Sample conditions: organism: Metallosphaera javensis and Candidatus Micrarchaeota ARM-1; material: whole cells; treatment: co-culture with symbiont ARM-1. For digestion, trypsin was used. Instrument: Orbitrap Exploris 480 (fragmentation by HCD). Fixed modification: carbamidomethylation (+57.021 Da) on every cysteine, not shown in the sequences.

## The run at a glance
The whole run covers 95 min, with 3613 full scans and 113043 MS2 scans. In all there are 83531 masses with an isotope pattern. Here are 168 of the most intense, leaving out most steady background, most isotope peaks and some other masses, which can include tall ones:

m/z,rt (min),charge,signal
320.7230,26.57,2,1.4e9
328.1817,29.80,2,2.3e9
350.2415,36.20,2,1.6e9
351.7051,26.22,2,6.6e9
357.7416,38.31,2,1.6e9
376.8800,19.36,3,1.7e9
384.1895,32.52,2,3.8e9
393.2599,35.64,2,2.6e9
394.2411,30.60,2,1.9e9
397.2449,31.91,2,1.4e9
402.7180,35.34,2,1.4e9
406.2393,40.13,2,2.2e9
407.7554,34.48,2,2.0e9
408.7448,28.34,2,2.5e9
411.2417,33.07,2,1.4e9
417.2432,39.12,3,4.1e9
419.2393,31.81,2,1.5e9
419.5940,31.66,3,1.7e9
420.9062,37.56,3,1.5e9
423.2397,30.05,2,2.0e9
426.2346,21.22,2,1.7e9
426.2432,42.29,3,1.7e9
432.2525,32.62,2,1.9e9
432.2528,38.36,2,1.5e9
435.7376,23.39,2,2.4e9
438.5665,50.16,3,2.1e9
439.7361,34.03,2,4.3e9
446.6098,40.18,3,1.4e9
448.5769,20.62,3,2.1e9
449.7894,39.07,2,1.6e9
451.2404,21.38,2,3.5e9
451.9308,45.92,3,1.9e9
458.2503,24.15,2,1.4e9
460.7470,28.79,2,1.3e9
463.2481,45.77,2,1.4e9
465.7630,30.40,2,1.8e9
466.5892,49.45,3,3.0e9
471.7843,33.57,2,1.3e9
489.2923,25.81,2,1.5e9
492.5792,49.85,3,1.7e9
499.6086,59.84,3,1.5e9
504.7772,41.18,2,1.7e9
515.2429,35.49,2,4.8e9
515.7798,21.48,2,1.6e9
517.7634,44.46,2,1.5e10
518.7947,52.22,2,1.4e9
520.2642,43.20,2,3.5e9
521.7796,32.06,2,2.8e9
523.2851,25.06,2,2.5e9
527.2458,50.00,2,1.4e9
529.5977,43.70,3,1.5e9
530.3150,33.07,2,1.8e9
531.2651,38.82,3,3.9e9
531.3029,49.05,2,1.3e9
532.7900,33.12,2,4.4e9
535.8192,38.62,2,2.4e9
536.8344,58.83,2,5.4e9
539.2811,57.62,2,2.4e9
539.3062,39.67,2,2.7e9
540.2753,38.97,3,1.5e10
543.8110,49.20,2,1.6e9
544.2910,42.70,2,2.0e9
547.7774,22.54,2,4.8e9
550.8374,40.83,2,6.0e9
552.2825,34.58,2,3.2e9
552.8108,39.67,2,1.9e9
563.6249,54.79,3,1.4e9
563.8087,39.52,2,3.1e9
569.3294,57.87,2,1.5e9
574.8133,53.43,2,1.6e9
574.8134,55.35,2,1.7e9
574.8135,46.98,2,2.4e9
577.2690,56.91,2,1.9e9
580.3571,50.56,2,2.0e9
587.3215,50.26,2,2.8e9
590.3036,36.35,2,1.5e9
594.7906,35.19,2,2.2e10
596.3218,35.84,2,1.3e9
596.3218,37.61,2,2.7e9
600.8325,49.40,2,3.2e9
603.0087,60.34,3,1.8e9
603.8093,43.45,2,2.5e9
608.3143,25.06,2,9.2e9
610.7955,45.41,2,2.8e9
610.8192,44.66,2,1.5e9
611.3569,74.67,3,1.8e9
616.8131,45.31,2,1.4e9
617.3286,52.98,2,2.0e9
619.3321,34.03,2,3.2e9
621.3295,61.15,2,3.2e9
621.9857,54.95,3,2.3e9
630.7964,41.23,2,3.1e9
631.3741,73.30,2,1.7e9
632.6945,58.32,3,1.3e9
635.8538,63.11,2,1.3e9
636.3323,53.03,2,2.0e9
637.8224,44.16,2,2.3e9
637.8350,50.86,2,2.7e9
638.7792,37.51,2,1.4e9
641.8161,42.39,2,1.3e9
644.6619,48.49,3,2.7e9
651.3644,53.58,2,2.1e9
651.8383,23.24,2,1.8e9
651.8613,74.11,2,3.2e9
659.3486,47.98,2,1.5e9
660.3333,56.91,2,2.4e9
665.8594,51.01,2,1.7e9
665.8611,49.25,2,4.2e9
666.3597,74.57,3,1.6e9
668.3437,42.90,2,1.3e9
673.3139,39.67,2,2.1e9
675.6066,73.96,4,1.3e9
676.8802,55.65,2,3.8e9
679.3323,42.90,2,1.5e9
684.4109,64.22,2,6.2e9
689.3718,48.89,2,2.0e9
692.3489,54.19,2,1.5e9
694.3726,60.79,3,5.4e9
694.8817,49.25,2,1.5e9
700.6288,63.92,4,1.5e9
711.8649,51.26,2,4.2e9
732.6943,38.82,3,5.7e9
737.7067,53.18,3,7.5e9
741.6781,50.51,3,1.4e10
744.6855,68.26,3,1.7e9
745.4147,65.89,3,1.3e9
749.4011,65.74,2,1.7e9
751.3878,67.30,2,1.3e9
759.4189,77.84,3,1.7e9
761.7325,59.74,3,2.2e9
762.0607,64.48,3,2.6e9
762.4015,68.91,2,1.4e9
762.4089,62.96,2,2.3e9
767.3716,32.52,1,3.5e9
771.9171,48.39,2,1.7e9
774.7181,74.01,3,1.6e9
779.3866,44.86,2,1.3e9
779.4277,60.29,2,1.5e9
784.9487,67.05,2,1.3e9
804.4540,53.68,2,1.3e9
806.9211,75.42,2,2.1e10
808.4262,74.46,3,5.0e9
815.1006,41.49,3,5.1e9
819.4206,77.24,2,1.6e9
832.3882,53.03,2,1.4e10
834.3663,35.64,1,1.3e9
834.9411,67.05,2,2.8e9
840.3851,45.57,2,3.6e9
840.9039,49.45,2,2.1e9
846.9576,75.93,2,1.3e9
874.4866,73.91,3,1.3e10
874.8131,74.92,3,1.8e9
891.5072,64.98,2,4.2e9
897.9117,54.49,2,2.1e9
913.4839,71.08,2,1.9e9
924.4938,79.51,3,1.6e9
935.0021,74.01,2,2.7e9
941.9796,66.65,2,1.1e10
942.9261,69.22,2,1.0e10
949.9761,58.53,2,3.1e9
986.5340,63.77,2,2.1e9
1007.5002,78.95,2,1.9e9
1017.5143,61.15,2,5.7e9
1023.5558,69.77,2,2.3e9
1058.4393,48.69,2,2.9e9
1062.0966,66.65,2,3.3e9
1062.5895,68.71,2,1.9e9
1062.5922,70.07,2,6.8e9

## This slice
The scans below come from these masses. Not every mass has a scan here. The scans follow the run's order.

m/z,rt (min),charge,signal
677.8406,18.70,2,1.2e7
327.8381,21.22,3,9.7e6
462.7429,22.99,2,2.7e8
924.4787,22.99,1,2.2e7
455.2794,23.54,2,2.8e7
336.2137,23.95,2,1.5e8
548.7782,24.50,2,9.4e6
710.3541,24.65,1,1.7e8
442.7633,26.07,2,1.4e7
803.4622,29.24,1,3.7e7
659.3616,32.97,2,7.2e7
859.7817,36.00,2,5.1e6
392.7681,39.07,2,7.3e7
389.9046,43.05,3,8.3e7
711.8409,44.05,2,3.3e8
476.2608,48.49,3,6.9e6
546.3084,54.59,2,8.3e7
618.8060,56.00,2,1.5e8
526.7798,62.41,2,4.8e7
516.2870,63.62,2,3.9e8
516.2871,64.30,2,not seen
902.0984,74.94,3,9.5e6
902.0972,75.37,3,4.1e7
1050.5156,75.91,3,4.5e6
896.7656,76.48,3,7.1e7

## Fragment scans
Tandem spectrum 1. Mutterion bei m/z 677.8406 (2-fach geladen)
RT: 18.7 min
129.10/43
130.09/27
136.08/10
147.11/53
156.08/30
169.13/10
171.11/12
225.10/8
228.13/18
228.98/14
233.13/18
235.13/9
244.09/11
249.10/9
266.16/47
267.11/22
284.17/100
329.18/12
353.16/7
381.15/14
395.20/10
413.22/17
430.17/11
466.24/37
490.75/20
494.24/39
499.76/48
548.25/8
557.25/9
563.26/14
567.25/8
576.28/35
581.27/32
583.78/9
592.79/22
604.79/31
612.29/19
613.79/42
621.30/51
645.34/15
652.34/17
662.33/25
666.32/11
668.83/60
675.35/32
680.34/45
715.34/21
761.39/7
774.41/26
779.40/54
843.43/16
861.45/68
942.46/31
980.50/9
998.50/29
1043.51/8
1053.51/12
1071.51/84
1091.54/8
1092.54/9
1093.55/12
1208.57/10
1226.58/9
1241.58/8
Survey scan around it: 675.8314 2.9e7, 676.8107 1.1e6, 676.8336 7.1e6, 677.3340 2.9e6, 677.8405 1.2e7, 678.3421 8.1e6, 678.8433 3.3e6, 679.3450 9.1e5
Matched peaks: no assignments
First choice: unassigned

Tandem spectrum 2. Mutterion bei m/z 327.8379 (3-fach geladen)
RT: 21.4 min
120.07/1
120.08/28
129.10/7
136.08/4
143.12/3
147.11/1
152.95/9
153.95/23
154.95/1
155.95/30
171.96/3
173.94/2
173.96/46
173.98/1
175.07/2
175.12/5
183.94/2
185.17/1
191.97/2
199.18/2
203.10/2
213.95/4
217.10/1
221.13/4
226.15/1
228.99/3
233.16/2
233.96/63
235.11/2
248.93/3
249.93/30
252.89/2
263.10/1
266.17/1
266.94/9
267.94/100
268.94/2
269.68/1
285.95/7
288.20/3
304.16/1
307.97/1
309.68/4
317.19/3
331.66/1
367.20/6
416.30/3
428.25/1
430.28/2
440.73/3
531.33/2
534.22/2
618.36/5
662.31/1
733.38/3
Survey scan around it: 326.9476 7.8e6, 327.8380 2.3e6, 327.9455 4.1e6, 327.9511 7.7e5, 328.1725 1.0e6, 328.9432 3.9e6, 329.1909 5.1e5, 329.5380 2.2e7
Matched peaks: {"120.08": "F immonium", "367.20": "y6^2", "175.12": "y1", "618.36": "y5", "309.68": "y5^2", "221.13": "a2", "733.38": "y6", "416.30": "y3", "288.20": "y2", "440.73": "y7^2", "531.33": "y4", "266.17": "y4^2"}
First choice: TFDSDKLR (fairly high, 90%)

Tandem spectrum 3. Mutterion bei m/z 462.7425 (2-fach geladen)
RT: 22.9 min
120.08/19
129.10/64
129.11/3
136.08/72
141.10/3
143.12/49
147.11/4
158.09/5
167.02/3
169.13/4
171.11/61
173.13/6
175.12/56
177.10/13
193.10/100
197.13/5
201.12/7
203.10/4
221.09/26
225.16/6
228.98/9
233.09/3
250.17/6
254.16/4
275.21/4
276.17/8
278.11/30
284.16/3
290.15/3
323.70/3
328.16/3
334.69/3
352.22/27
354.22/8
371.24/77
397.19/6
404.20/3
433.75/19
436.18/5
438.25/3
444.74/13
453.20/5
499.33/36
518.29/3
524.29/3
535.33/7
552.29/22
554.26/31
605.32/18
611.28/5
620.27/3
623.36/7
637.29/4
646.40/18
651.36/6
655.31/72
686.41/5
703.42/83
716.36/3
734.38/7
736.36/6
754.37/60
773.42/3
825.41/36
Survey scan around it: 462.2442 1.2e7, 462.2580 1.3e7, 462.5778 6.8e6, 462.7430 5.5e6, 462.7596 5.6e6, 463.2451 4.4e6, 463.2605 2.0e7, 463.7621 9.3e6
Matched peaks: {"136.08": "Y immonium", "655.31": "y5", "171.11": "b2", "754.37": "y6", "175.12": "y1", "143.12": "a2", "825.41": "y7", "554.26": "y4", "736.36": "y6-H2O", "158.09": "y1-NH3", "436.18": "y3-NH3", "637.29": "y5-H2O", "404.20": "y7-H2O^2", "290.15": "y2", "129.11": "R immonium", "328.16": "y5^2"}
First choice: VAVTTYDR (high, 99%)

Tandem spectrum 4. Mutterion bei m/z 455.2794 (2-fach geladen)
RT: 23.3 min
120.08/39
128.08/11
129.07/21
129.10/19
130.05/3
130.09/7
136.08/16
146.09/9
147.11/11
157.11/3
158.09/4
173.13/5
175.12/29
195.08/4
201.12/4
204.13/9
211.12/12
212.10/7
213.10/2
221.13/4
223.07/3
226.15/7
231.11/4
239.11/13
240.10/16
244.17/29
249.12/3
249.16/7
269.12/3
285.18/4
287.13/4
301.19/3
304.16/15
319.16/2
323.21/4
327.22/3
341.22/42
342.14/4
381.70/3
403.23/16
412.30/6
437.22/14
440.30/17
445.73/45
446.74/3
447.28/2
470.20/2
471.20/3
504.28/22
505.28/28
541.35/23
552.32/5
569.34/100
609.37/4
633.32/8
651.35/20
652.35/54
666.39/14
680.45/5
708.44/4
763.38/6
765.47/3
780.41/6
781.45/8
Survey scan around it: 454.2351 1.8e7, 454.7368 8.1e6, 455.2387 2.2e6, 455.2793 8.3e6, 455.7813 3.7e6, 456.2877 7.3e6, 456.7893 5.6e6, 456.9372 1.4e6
Matched peaks: {"569.34": "b5", "341.22": "y3", "244.17": "y2", "541.35": "a5", "129.10": "y1-H2O", "440.30": "b4", "666.39": "b6", "147.11": "y1", "130.09": "y1-NH3", "226.15": "y2-H2O", "412.30": "a4", "552.32": "b5-NH3", "285.18": "b5^2", "323.21": "y3-H2O", "327.22": "b3"}
First choice: RLGIEPPK (high, 99%)

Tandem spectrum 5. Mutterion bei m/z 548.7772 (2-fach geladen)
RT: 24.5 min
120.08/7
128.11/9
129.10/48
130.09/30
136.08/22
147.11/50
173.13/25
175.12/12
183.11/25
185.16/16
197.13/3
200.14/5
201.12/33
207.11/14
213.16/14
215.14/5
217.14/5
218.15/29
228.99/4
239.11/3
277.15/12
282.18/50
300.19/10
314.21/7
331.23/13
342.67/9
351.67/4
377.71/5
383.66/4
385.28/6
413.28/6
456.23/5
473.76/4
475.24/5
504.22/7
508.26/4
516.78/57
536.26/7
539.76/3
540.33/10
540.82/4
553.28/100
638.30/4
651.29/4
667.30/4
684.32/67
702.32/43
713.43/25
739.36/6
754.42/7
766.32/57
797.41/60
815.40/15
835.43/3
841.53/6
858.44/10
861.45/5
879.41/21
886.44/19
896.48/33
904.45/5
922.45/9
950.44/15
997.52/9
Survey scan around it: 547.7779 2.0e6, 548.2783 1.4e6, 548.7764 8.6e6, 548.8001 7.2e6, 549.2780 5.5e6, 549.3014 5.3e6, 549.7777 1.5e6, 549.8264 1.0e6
Matched peaks: {"516.78": "p-CH4SO^2", "766.32": "b6", "147.11": "y1", "129.10": "y1-H2O", "702.32": "b6-CH4SO", "201.12": "y2-NH3", "130.09": "y1-NH3", "218.15": "y2", "879.41": "b7", "886.44": "b8-CH4SO", "815.40": "b7-CH4SO", "950.44": "b8", "331.23": "y3", "922.45": "a8", "504.22": "b4", "314.21": "y3-NH3", "120.08": "F immonium", "200.14": "y2-H2O", "383.66": "b6^2", "651.29": "b5"}
First choice: REM[+15.9949]AFDLAK (medium, 80%)
Probable second peptide in the scan: VTVIMPSHGR (2+), giving y1 175.12, b3 300.19, b4 413.28, y4 456.23, y5 553.28, y6 684.32, y7 797.41, y8 896.48, y9 997.52

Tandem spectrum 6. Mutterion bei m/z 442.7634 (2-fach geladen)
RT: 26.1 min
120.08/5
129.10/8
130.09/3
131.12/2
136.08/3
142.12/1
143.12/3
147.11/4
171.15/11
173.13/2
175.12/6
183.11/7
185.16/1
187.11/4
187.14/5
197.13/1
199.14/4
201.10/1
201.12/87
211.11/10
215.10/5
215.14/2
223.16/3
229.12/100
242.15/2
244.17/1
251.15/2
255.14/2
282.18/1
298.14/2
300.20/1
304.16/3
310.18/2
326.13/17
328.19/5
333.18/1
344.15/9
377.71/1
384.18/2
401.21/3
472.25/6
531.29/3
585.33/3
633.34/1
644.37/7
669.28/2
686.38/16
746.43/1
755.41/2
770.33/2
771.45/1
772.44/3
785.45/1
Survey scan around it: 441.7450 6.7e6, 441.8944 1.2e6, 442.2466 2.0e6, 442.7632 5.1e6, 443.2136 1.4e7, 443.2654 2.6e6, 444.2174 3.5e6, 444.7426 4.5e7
Matched peaks: {"686.38": "y6", "171.15": "a2", "472.25": "y4", "175.12": "y1", "199.14": "b2", "585.33": "y5", "304.16": "y2", "401.21": "y3", "282.18": "b3-H2O", "785.45": "y7"}
First choice: VVTIAPER (high, 98%)

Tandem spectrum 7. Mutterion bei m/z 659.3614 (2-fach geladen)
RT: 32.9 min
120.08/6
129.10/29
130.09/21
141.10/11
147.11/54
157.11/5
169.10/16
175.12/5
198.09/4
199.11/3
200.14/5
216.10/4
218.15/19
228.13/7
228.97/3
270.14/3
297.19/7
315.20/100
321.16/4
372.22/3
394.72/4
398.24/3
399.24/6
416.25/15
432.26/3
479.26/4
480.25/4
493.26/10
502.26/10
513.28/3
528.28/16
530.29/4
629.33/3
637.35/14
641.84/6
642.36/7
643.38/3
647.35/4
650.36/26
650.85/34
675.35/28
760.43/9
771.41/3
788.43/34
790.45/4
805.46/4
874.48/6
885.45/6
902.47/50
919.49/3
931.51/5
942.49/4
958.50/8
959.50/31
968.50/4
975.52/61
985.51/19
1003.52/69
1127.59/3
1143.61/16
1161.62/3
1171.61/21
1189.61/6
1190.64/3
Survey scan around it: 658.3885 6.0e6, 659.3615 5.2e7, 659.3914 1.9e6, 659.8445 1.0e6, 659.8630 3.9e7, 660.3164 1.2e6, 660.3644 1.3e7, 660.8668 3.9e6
Matched peaks: {"315.20": "y3", "1003.52": "b8", "975.52": "a8", "147.11": "y1", "902.47": "b7", "650.85": "p-NH3^2", "788.43": "b6", "129.10": "y1-H2O", "675.35": "b5", "650.36": "p-H2O^2", "130.09": "y1-NH3", "1171.61": "b10", "218.15": "y2", "985.51": "b8-H2O", "528.28": "b4", "1143.61": "y10-H2O", "169.10": "internal PA", "416.25": "y4", "141.10": "internal PA-CO", "502.26": "b8^2", "493.26": "b8-H2O^2", "760.43": "a6", "297.19": "y3-H2O", "228.13": "internal LN", "399.24": "b3", "874.48": "a7", "885.45": "b7-NH3", "120.08": "F immonium", "200.14": "y2-H2O", "198.09": "internal NT-H2O", "394.72": "b6^2", "647.35": "a5", "530.29": "y5", "216.10": "internal NT", "790.45": "y7", "398.24": "y4-H2O", "771.41": "b6-NH3", "199.11": "internal TP", "919.49": "y8", "1161.62": "y10", "270.14": "internal TPA", "643.38": "y6"}
First choice: RLEEFLNTPAK (high, 99%)

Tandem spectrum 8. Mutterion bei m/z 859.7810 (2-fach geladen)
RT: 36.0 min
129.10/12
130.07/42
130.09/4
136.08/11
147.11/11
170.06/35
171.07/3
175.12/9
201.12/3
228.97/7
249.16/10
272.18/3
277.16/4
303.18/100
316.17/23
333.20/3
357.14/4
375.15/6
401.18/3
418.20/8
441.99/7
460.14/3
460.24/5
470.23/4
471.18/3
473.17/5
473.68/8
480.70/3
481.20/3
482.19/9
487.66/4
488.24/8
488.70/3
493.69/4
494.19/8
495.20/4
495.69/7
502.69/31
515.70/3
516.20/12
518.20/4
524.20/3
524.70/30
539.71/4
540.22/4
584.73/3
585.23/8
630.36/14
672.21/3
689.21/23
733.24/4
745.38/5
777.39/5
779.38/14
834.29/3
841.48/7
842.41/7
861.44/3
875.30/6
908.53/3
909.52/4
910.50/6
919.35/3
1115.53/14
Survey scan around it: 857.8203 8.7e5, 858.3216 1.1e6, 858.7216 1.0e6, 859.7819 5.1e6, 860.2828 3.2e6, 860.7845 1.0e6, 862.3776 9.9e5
Matched peaks: no assignments
First choice: no reliable match

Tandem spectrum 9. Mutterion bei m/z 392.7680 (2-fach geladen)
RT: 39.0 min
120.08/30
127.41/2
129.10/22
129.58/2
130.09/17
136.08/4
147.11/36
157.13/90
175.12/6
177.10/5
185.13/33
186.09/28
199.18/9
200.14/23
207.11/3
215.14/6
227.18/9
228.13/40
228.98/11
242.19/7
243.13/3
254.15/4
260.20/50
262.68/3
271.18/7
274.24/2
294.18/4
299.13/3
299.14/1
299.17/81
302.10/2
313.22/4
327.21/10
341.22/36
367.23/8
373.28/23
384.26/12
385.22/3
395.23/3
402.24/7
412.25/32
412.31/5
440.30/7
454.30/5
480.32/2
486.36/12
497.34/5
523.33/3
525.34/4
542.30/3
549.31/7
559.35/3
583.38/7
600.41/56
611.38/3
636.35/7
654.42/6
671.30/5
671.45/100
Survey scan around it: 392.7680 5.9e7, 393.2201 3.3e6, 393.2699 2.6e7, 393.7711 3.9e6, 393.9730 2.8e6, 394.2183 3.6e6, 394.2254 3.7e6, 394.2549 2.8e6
Matched peaks: {"671.45": "y6", "157.13": "a2", "299.17": "b3", "600.41": "y5", "260.20": "y2", "228.13": "internal NL", "341.22": "internal NLI", "147.11": "y1", "185.13": "b2", "412.25": "b4", "186.09": "internal AN", "200.14": "internal NL-CO", "373.28": "y3", "129.10": "y1-H2O", "130.09": "y1-NH3", "486.36": "y4", "384.26": "p-NH3^2", "199.18": "internal LI-CO", "227.18": "internal LI", "242.19": "y2-H2O", "583.38": "y5-NH3", "271.18": "a3", "454.30": "internal NLIL", "497.34": "a5", "525.34": "b5", "395.23": "b4-NH3"}
First choice: LANLILK (high, 99%)

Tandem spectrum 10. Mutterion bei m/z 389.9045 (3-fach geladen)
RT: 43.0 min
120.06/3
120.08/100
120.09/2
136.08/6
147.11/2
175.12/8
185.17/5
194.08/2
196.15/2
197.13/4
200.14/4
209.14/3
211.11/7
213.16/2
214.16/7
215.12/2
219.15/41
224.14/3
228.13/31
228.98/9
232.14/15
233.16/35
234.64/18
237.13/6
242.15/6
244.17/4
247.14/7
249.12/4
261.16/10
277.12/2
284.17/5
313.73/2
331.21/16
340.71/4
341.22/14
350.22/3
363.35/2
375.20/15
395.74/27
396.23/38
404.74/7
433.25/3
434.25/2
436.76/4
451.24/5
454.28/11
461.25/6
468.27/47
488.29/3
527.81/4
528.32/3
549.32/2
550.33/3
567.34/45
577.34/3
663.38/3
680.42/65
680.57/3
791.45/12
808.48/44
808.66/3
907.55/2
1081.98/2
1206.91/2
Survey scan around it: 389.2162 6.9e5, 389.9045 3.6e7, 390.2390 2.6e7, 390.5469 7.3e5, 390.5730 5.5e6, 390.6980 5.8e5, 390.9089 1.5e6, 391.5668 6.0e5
Matched peaks: {"120.08": "F immonium", "680.42": "y6", "468.27": "y4", "567.34": "y5", "808.48": "y7", "219.15": "internal FV-CO", "396.23": "y7-NH3^2", "233.16": "a2", "228.13": "internal VQ", "234.64": "y4^2", "331.21": "y3", "232.14": "y2", "375.20": "internal FVQ", "341.22": "internal VQL", "791.45": "y7-NH3", "454.28": "y8^2", "261.16": "b2", "175.12": "y1", "404.74": "y7^2", "247.14": "internal FV", "214.16": "internal QL-CO", "237.13": "internal VH", "242.15": "internal QL", "284.17": "y5^2", "451.24": "y4-NH3", "185.17": "internal LV-CO", "527.81": "y9^2", "200.14": "internal VQ-CO", "340.71": "y6^2", "350.22": "internal LVH", "488.29": "b4", "209.14": "internal VH-CO", "907.55": "y8", "213.16": "internal LV", "215.12": "y2-NH3"}
First choice: IFVQLVHVGR (high, 99%)

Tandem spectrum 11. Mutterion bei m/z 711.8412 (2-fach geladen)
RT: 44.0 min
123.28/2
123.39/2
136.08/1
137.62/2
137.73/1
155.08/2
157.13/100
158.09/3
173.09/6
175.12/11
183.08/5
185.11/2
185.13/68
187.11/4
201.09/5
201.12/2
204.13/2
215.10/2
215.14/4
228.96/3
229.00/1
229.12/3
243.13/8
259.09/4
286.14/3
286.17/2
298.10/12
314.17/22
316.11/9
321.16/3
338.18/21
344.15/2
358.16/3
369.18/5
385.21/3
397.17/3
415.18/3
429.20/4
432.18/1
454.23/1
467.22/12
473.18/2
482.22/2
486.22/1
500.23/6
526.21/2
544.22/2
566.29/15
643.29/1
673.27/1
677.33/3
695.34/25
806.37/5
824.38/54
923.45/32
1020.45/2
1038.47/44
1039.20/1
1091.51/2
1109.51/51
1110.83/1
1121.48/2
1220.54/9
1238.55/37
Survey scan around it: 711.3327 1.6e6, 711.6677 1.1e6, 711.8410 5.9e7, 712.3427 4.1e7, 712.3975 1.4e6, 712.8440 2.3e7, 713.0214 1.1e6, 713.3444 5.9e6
Matched peaks: {"157.13": "a2", "185.13": "b2", "824.38": "y6", "1109.51": "y9", "1038.47": "y8", "1238.55": "y10", "923.45": "y7", "695.34": "y5", "314.17": "b3", "338.18": "y2", "566.29": "y4", "467.22": "y3", "298.10": "internal EAD-H2O", "175.12": "y1", "316.11": "internal EAD", "1220.54": "y10-H2O", "243.13": "internal LE", "173.09": "internal EA-CO", "500.23": "b5", "183.08": "internal EA-H2O", "201.09": "internal EA", "806.37": "y6-H2O", "215.14": "internal LE-CO", "187.11": "internal DV-CO", "429.20": "internal LEAD", "259.09": "internal EE", "358.16": "internal VEE", "385.21": "b4", "415.18": "internal EADV", "229.12": "internal VE", "158.09": "y1-NH3", "286.14": "internal ADV", "321.16": "y2-NH3", "677.33": "y5-H2O", "473.18": "internal DVEE", "482.22": "b5-H2O", "344.15": "internal DVE", "201.12": "internal VE-CO", "215.10": "internal DV", "286.17": "a3", "136.08": "Y immonium"}
First choice: ALEADVEEVEYR (high, 99%)

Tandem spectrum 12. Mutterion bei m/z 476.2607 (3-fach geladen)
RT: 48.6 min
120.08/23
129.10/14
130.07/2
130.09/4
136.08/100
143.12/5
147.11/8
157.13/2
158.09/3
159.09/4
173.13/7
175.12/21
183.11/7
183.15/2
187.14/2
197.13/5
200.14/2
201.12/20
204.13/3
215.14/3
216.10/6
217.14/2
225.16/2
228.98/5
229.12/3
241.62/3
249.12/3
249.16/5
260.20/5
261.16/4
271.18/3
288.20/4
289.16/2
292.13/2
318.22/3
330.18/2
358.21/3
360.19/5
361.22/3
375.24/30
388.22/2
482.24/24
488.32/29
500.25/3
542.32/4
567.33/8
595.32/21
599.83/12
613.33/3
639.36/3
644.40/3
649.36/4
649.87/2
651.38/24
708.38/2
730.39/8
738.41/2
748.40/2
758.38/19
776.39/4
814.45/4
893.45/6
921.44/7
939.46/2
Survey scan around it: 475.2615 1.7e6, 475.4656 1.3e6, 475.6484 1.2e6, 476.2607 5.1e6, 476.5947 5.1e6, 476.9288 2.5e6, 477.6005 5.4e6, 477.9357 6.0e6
Matched peaks: {"136.08": "Y immonium", "375.24": "y3", "488.32": "y4", "651.38": "y5", "482.24": "b4-H2O", "175.12": "y1", "595.32": "b5-H2O", "201.12": "a2", "758.38": "b6-H2O", "599.83": "y9^2", "921.44": "b7-H2O", "814.45": "y6", "649.36": "y10^2", "288.20": "y2", "776.39": "b6", "542.32": "y8^2", "613.33": "b5", "158.09": "y1-NH3", "229.12": "b2", "241.62": "b4-H2O^2", "358.21": "y3-NH3", "271.18": "y2-NH3", "500.25": "b4", "939.46": "b7", "748.40": "a6"}
First choice: EVDRLYYLSLR (high, 99%)

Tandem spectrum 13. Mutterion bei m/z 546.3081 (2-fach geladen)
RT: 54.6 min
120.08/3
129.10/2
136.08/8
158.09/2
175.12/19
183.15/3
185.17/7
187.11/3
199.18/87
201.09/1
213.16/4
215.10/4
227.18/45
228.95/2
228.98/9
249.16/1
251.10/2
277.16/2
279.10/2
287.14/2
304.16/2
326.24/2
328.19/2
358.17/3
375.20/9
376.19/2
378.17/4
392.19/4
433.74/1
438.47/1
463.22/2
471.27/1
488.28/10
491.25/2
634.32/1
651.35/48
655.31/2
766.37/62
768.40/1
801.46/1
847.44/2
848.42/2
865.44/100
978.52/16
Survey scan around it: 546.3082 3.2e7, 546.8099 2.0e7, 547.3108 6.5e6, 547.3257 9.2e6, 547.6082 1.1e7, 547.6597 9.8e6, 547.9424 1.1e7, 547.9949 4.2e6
Matched peaks: {"865.44": "y7", "199.18": "a2", "766.37": "y6", "651.35": "y5", "227.18": "b2", "175.12": "y1", "978.52": "y8", "488.28": "y4", "375.20": "y3", "136.08": "Y immonium", "185.17": "internal LV-CO", "378.17": "internal VDY", "215.10": "internal VD", "213.16": "internal LV", "187.11": "internal VD-CO", "358.17": "y3-NH3", "328.19": "internal LVD", "848.42": "y7-NH3", "287.14": "y2-NH3", "326.24": "b3", "304.16": "y2", "158.09": "y1-NH3", "277.16": "internal YL", "491.25": "internal LVDY", "279.10": "internal DY", "463.22": "internal DYLA", "251.10": "internal DY-CO", "201.09": "internal AE", "634.32": "y5-NH3", "249.16": "internal YL-CO"}
First choice: LLVDYLAER (high, 99%)

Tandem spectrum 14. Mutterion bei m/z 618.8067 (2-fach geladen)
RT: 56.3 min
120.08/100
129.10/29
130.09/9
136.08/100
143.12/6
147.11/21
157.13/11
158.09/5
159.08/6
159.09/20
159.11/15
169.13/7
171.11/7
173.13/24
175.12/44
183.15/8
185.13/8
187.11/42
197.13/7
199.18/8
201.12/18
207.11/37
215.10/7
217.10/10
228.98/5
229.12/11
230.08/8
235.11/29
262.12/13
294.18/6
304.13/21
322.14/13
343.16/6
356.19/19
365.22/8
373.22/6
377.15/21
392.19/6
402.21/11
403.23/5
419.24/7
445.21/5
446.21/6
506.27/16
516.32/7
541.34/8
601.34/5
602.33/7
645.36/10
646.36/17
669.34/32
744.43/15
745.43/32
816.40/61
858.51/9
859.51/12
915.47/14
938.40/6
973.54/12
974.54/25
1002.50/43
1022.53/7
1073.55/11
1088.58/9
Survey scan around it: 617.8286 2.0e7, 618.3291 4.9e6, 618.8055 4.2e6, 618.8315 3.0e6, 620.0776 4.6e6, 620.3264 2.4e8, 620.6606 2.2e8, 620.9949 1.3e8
Matched peaks: {"120.08": "F immonium", "136.08": "Y immonium", "816.40": "y6", "175.12": "y1", "1002.50": "y8", "187.11": "internal SV", "207.11": "a2", "669.34": "y5", "235.11": "b2", "304.13": "b3-H2O", "506.27": "y4", "159.11": "internal SV-CO", "915.47": "y7", "322.14": "b3", "1073.55": "y9", "402.21": "y3-NH3", "217.10": "b2-H2O", "419.24": "y3", "159.08": "internal AS", "158.09": "y1-NH3"}
First choice: YASVFYSPFR (high, 99%)

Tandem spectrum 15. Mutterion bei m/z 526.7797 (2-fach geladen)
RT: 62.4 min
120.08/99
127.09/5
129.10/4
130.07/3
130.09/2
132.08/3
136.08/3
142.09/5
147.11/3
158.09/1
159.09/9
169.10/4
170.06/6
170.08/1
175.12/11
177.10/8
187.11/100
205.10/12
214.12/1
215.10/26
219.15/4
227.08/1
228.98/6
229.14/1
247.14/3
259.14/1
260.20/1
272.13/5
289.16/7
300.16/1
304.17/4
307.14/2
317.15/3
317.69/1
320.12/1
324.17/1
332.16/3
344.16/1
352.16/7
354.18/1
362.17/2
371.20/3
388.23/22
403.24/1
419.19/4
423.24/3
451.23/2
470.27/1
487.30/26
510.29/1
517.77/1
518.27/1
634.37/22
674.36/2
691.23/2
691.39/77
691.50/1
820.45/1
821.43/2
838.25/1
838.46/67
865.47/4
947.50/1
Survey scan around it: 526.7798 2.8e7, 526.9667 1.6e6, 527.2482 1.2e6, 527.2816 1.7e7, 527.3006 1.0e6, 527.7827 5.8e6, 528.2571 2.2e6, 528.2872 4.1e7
Matched peaks: {"187.11": "a2", "120.08": "F immonium", "691.39": "y6", "838.46": "y7", "487.30": "y4", "215.10": "b2", "634.37": "y5", "388.23": "y3", "205.10": "internal FG", "175.12": "y1", "177.10": "internal FG-CO", "352.16": "internal FGF", "289.16": "y2", "272.13": "y2-NH3", "219.15": "internal VF-CO", "304.17": "internal VFG", "419.19": "b4", "371.20": "y3-NH3", "247.14": "internal VF", "821.43": "y7-NH3", "451.23": "internal VFGF", "674.36": "y6-NH3", "362.17": "b3", "158.09": "y1-NH3", "317.69": "y5^2", "403.24": "internal GFVV", "214.12": "internal VN", "517.77": "p-H2O^2", "470.27": "y4-NH3", "344.16": "b3-H2O", "518.27": "p-NH3^2"}
First choice: DVFGFVVNR (high, 99%)

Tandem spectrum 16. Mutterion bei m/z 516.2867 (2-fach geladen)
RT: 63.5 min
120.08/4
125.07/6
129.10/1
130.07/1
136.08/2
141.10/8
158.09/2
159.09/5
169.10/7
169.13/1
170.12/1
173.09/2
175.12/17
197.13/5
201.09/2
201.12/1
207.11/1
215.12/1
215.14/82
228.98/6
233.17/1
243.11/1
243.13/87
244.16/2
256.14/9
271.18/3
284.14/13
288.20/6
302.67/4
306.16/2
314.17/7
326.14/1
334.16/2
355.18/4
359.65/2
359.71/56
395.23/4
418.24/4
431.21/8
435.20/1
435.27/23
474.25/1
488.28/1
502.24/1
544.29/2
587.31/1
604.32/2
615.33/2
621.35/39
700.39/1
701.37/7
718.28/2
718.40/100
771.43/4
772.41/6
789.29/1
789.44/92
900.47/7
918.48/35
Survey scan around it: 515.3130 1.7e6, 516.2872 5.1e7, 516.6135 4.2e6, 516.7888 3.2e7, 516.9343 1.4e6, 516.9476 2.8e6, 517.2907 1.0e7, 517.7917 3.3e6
Matched peaks: {"718.40": "y5", "789.44": "y6", "243.13": "b2", "215.14": "a2", "359.71": "y5^2", "621.35": "y4", "918.48": "y7", "435.27": "y3", "175.12": "y1", "284.14": "internal PW", "256.14": "internal PW-CO", "431.21": "internal PWF", "141.10": "internal AP-CO", "314.17": "b3", "701.37": "y5-NH3", "900.47": "y7-H2O", "169.10": "internal AP", "288.20": "y2", "772.41": "y6-NH3", "159.09": "W immonium", "302.67": "y4-NH3^2", "395.23": "y6^2", "418.24": "y3-NH3", "120.08": "F immonium", "355.18": "internal APW", "271.18": "y2-NH3", "604.32": "y4-NH3", "334.16": "internal WF", "173.09": "internal EA-CO", "201.09": "internal EA", "158.09": "y1-NH3", "306.16": "internal WF-CO", "544.29": "internal PWFL", "502.24": "internal APWF"}
First choice: LEAPWFLR (high, 98%)

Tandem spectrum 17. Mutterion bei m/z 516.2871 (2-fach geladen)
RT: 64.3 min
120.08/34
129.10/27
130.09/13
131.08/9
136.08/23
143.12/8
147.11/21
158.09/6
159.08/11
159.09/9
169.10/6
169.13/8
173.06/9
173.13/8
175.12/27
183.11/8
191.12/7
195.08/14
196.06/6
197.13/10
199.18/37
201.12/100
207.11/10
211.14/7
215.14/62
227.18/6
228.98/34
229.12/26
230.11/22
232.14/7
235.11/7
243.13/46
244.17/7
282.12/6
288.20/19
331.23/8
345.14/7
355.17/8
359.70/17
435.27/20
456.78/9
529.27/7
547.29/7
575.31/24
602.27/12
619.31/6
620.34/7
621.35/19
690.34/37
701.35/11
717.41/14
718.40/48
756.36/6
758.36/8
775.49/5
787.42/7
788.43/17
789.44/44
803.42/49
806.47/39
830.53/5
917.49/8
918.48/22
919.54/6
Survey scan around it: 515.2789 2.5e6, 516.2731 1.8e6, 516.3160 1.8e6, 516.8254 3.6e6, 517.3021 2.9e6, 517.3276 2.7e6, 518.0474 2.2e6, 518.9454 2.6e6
The same precursor as scan 16. Shared peaks include scan 16's y1, y2, y3, y4, y5, y5^2, y6 and y7.
Matched peaks: {"215.14": "a2", "718.40": "y5", "243.13": "b2", "789.44": "y6", "120.08": "F immonium", "175.12": "y1", "918.48": "y7", "435.27": "y3", "621.35": "y4", "288.20": "y2", "359.70": "y5^2", "159.09": "W immonium", "158.09": "y1-NH3"}
First choice: LEAPWFLR (high, 99%)

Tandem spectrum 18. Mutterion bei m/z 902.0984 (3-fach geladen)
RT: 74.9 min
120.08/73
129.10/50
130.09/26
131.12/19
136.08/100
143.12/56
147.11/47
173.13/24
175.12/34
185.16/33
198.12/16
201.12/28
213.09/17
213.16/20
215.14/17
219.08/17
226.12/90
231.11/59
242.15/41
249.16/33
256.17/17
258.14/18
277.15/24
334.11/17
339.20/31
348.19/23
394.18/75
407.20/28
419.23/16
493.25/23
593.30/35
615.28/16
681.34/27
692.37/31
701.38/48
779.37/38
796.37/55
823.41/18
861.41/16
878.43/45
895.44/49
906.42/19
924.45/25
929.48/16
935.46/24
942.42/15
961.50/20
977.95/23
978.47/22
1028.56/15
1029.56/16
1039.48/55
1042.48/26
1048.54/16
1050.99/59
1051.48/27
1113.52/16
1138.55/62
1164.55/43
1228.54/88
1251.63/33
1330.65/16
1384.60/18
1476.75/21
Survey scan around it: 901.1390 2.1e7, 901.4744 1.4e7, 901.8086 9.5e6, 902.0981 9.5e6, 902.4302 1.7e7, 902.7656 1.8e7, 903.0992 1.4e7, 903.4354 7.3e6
Matched peaks: {"136.08": "Y immonium", "1228.54": "b10", "1138.55": "y10", "1039.48": "y9", "796.37": "b6", "129.10": "y1-H2O", "895.44": "b7", "147.11": "y1", "1164.55": "b10-CH4SO", "593.30": "y5", "1251.63": "y11", "339.20": "internal PQL", "692.37": "y6", "407.20": "y3", "681.34": "b5", "1042.48": "b8", "130.09": "y1-NH3", "924.45": "y8", "1476.75": "y13", "258.14": "y2-H2O", "823.41": "y7", "334.11": "internal M[+15.9949]AD", "1113.52": "b9"}
First choice: MYK[+14.0157]LMDVM[+15.9949]ADPQLVDTMVSVMEK (medium, 80%); or MYKLMD[+14.0157]VM[+15.9949]ADPQLVDTMVSVMEK (very low, 5%)
The peaks do not settle the modification site.

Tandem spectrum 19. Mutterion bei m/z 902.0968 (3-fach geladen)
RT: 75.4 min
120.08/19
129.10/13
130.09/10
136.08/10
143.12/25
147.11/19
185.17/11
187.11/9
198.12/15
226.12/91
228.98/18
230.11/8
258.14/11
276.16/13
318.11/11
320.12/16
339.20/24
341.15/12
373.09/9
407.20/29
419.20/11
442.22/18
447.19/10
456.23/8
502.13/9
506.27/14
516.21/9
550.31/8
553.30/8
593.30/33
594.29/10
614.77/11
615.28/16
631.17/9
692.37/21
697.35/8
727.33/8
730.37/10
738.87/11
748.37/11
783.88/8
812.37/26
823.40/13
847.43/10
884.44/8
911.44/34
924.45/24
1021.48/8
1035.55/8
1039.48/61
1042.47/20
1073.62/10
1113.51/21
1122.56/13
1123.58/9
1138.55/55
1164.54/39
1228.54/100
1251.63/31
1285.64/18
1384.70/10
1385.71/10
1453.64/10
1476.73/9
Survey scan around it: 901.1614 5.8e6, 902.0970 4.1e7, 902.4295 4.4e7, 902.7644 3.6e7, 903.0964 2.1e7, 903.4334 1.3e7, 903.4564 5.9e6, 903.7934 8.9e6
Matched peaks: {"1228.54": "b10", "226.12": "internal PQ", "1039.48": "y9", "1138.55": "y10", "1164.54": "b10-CH4SO", "911.44": "b7", "593.30": "y5", "1251.63": "y11", "407.20": "y3", "812.37": "b6", "339.20": "internal PQL", "924.45": "y8", "1113.51": "b9", "692.37": "y6", "1042.47": "b8", "147.11": "y1", "615.28": "b10^2 isotope", "198.12": "internal PQ-CO", "506.27": "y4", "823.40": "y7", "276.16": "y2", "129.10": "y1-H2O", "341.15": "internal DPQ", "748.37": "b6-CH4SO", "318.11": "internal MAD", "419.20": "internal TMVS", "738.87": "y13^2", "614.77": "b10^2", "258.14": "y2-H2O", "730.37": "y13-NH3^2", "847.43": "b7-CH4SO", "136.08": "Y immonium", "130.09": "y1-NH3", "1453.64": "b12", "187.11": "internal VS", "1476.73": "y13", "697.35": "b5", "783.88": "b13^2", "550.31": "b4", "727.33": "b12^2", "1021.48": "y9-H2O", "456.23": "b7^2"}
First choice: MYK[+14.0157]LM[+15.9949]DVMADPQLVDTMVSVMEK (medium, 80%); or M[+15.9949]YK[+14.0157]LMDVMADPQLVDTMVSVMEK (very low, 5%)
The peaks do not settle the modification site.

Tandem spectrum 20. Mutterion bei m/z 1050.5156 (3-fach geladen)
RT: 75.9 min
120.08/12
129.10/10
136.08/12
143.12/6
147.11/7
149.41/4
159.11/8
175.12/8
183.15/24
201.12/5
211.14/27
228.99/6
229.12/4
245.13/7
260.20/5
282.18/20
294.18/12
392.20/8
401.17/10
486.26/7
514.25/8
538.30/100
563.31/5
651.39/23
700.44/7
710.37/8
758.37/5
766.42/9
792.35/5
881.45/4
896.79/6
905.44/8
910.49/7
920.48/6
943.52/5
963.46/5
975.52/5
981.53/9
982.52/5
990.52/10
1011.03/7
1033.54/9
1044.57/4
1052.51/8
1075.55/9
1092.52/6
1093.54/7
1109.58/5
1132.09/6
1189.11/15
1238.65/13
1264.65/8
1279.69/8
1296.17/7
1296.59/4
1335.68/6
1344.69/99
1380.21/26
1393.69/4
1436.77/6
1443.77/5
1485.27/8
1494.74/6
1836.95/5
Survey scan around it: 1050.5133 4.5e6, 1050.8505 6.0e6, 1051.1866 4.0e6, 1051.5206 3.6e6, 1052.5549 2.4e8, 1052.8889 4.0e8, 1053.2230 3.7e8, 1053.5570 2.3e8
Matched peaks: {"120.08": "F immonium", "136.08": "Y immonium", "129.10": "y1-H2O", "981.53": "y9", "1279.69": "y12", "710.37": "y6", "910.49": "y8", "147.11": "y1", "1092.52": "b9", "1109.58": "y10", "260.20": "y2", "963.46": "b8", "563.31": "y5"}
First choice: FSDWKEAVELANSTEYGLQASIFTSDLK (fairly high, 90%)

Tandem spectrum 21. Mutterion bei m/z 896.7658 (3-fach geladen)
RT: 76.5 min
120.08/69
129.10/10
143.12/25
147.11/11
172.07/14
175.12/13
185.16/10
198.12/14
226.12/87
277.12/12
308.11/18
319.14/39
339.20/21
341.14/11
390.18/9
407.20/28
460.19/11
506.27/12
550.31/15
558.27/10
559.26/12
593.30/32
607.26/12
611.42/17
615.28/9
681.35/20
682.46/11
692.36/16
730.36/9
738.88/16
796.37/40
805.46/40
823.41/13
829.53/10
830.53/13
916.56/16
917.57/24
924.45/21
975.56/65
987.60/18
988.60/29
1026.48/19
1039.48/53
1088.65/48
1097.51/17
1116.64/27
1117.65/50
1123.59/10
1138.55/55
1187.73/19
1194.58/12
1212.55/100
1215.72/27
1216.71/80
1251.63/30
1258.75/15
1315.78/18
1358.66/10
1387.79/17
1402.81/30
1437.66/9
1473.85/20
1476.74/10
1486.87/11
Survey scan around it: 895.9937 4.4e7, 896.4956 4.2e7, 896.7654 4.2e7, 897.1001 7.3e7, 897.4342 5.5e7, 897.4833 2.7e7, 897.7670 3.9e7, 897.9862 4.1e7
Matched peaks: {"1212.55": "b10", "1138.55": "y10", "1039.48": "y9", "796.37": "b6", "593.30": "y5", "1251.63": "y11", "407.20": "y3", "924.45": "y8", "339.20": "internal PQL", "681.35": "b5", "1026.48": "b8", "1097.51": "b9", "692.36": "y6", "738.88": "y13^2", "550.31": "b4", "823.41": "y7", "506.27": "y4", "341.14": "internal DPQ", "147.11": "y1", "1476.74": "y13", "129.10": "y1-H2O", "1437.66": "b12", "730.36": "y13-NH3^2"}
First choice: MYK[+14.0157]LMDVMADPQLVDTMVSVMEK (fairly high, 85%)

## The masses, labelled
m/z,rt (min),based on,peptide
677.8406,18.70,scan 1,unknown
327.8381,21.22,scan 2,TFDSDKLR
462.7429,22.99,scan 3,VAVTTYDR
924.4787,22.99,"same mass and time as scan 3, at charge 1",VAVTTYDR
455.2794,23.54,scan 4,RLGIEPPK
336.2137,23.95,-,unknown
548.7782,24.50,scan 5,REM[+15.9949]AFDLAK (uncertain)
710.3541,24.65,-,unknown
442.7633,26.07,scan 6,VVTIAPER
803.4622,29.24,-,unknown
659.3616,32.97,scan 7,RLEEFLNTPAK
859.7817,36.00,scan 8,unknown
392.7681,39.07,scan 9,LANLILK
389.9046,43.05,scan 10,IFVQLVHVGR
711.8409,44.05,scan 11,ALEADVEEVEYR
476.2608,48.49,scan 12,EVDRLYYLSLR
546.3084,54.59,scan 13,LLVDYLAER
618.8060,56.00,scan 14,YASVFYSPFR
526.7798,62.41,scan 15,DVFGFVVNR
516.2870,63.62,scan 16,LEAPWFLR
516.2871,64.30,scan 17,LEAPWFLR
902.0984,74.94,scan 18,MYK[+14.0157]LMDVM[+15.9949]ADPQLVDTMVSVMEK (site uncertain)
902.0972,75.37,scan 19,MYK[+14.0157]LM[+15.9949]DVMADPQLVDTMVSVMEK (site uncertain)
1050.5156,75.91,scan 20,FSDWKEAVELANSTEYGLQASIFTSDLK
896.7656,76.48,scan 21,MYK[+14.0157]LMDVMADPQLVDTMVSVMEK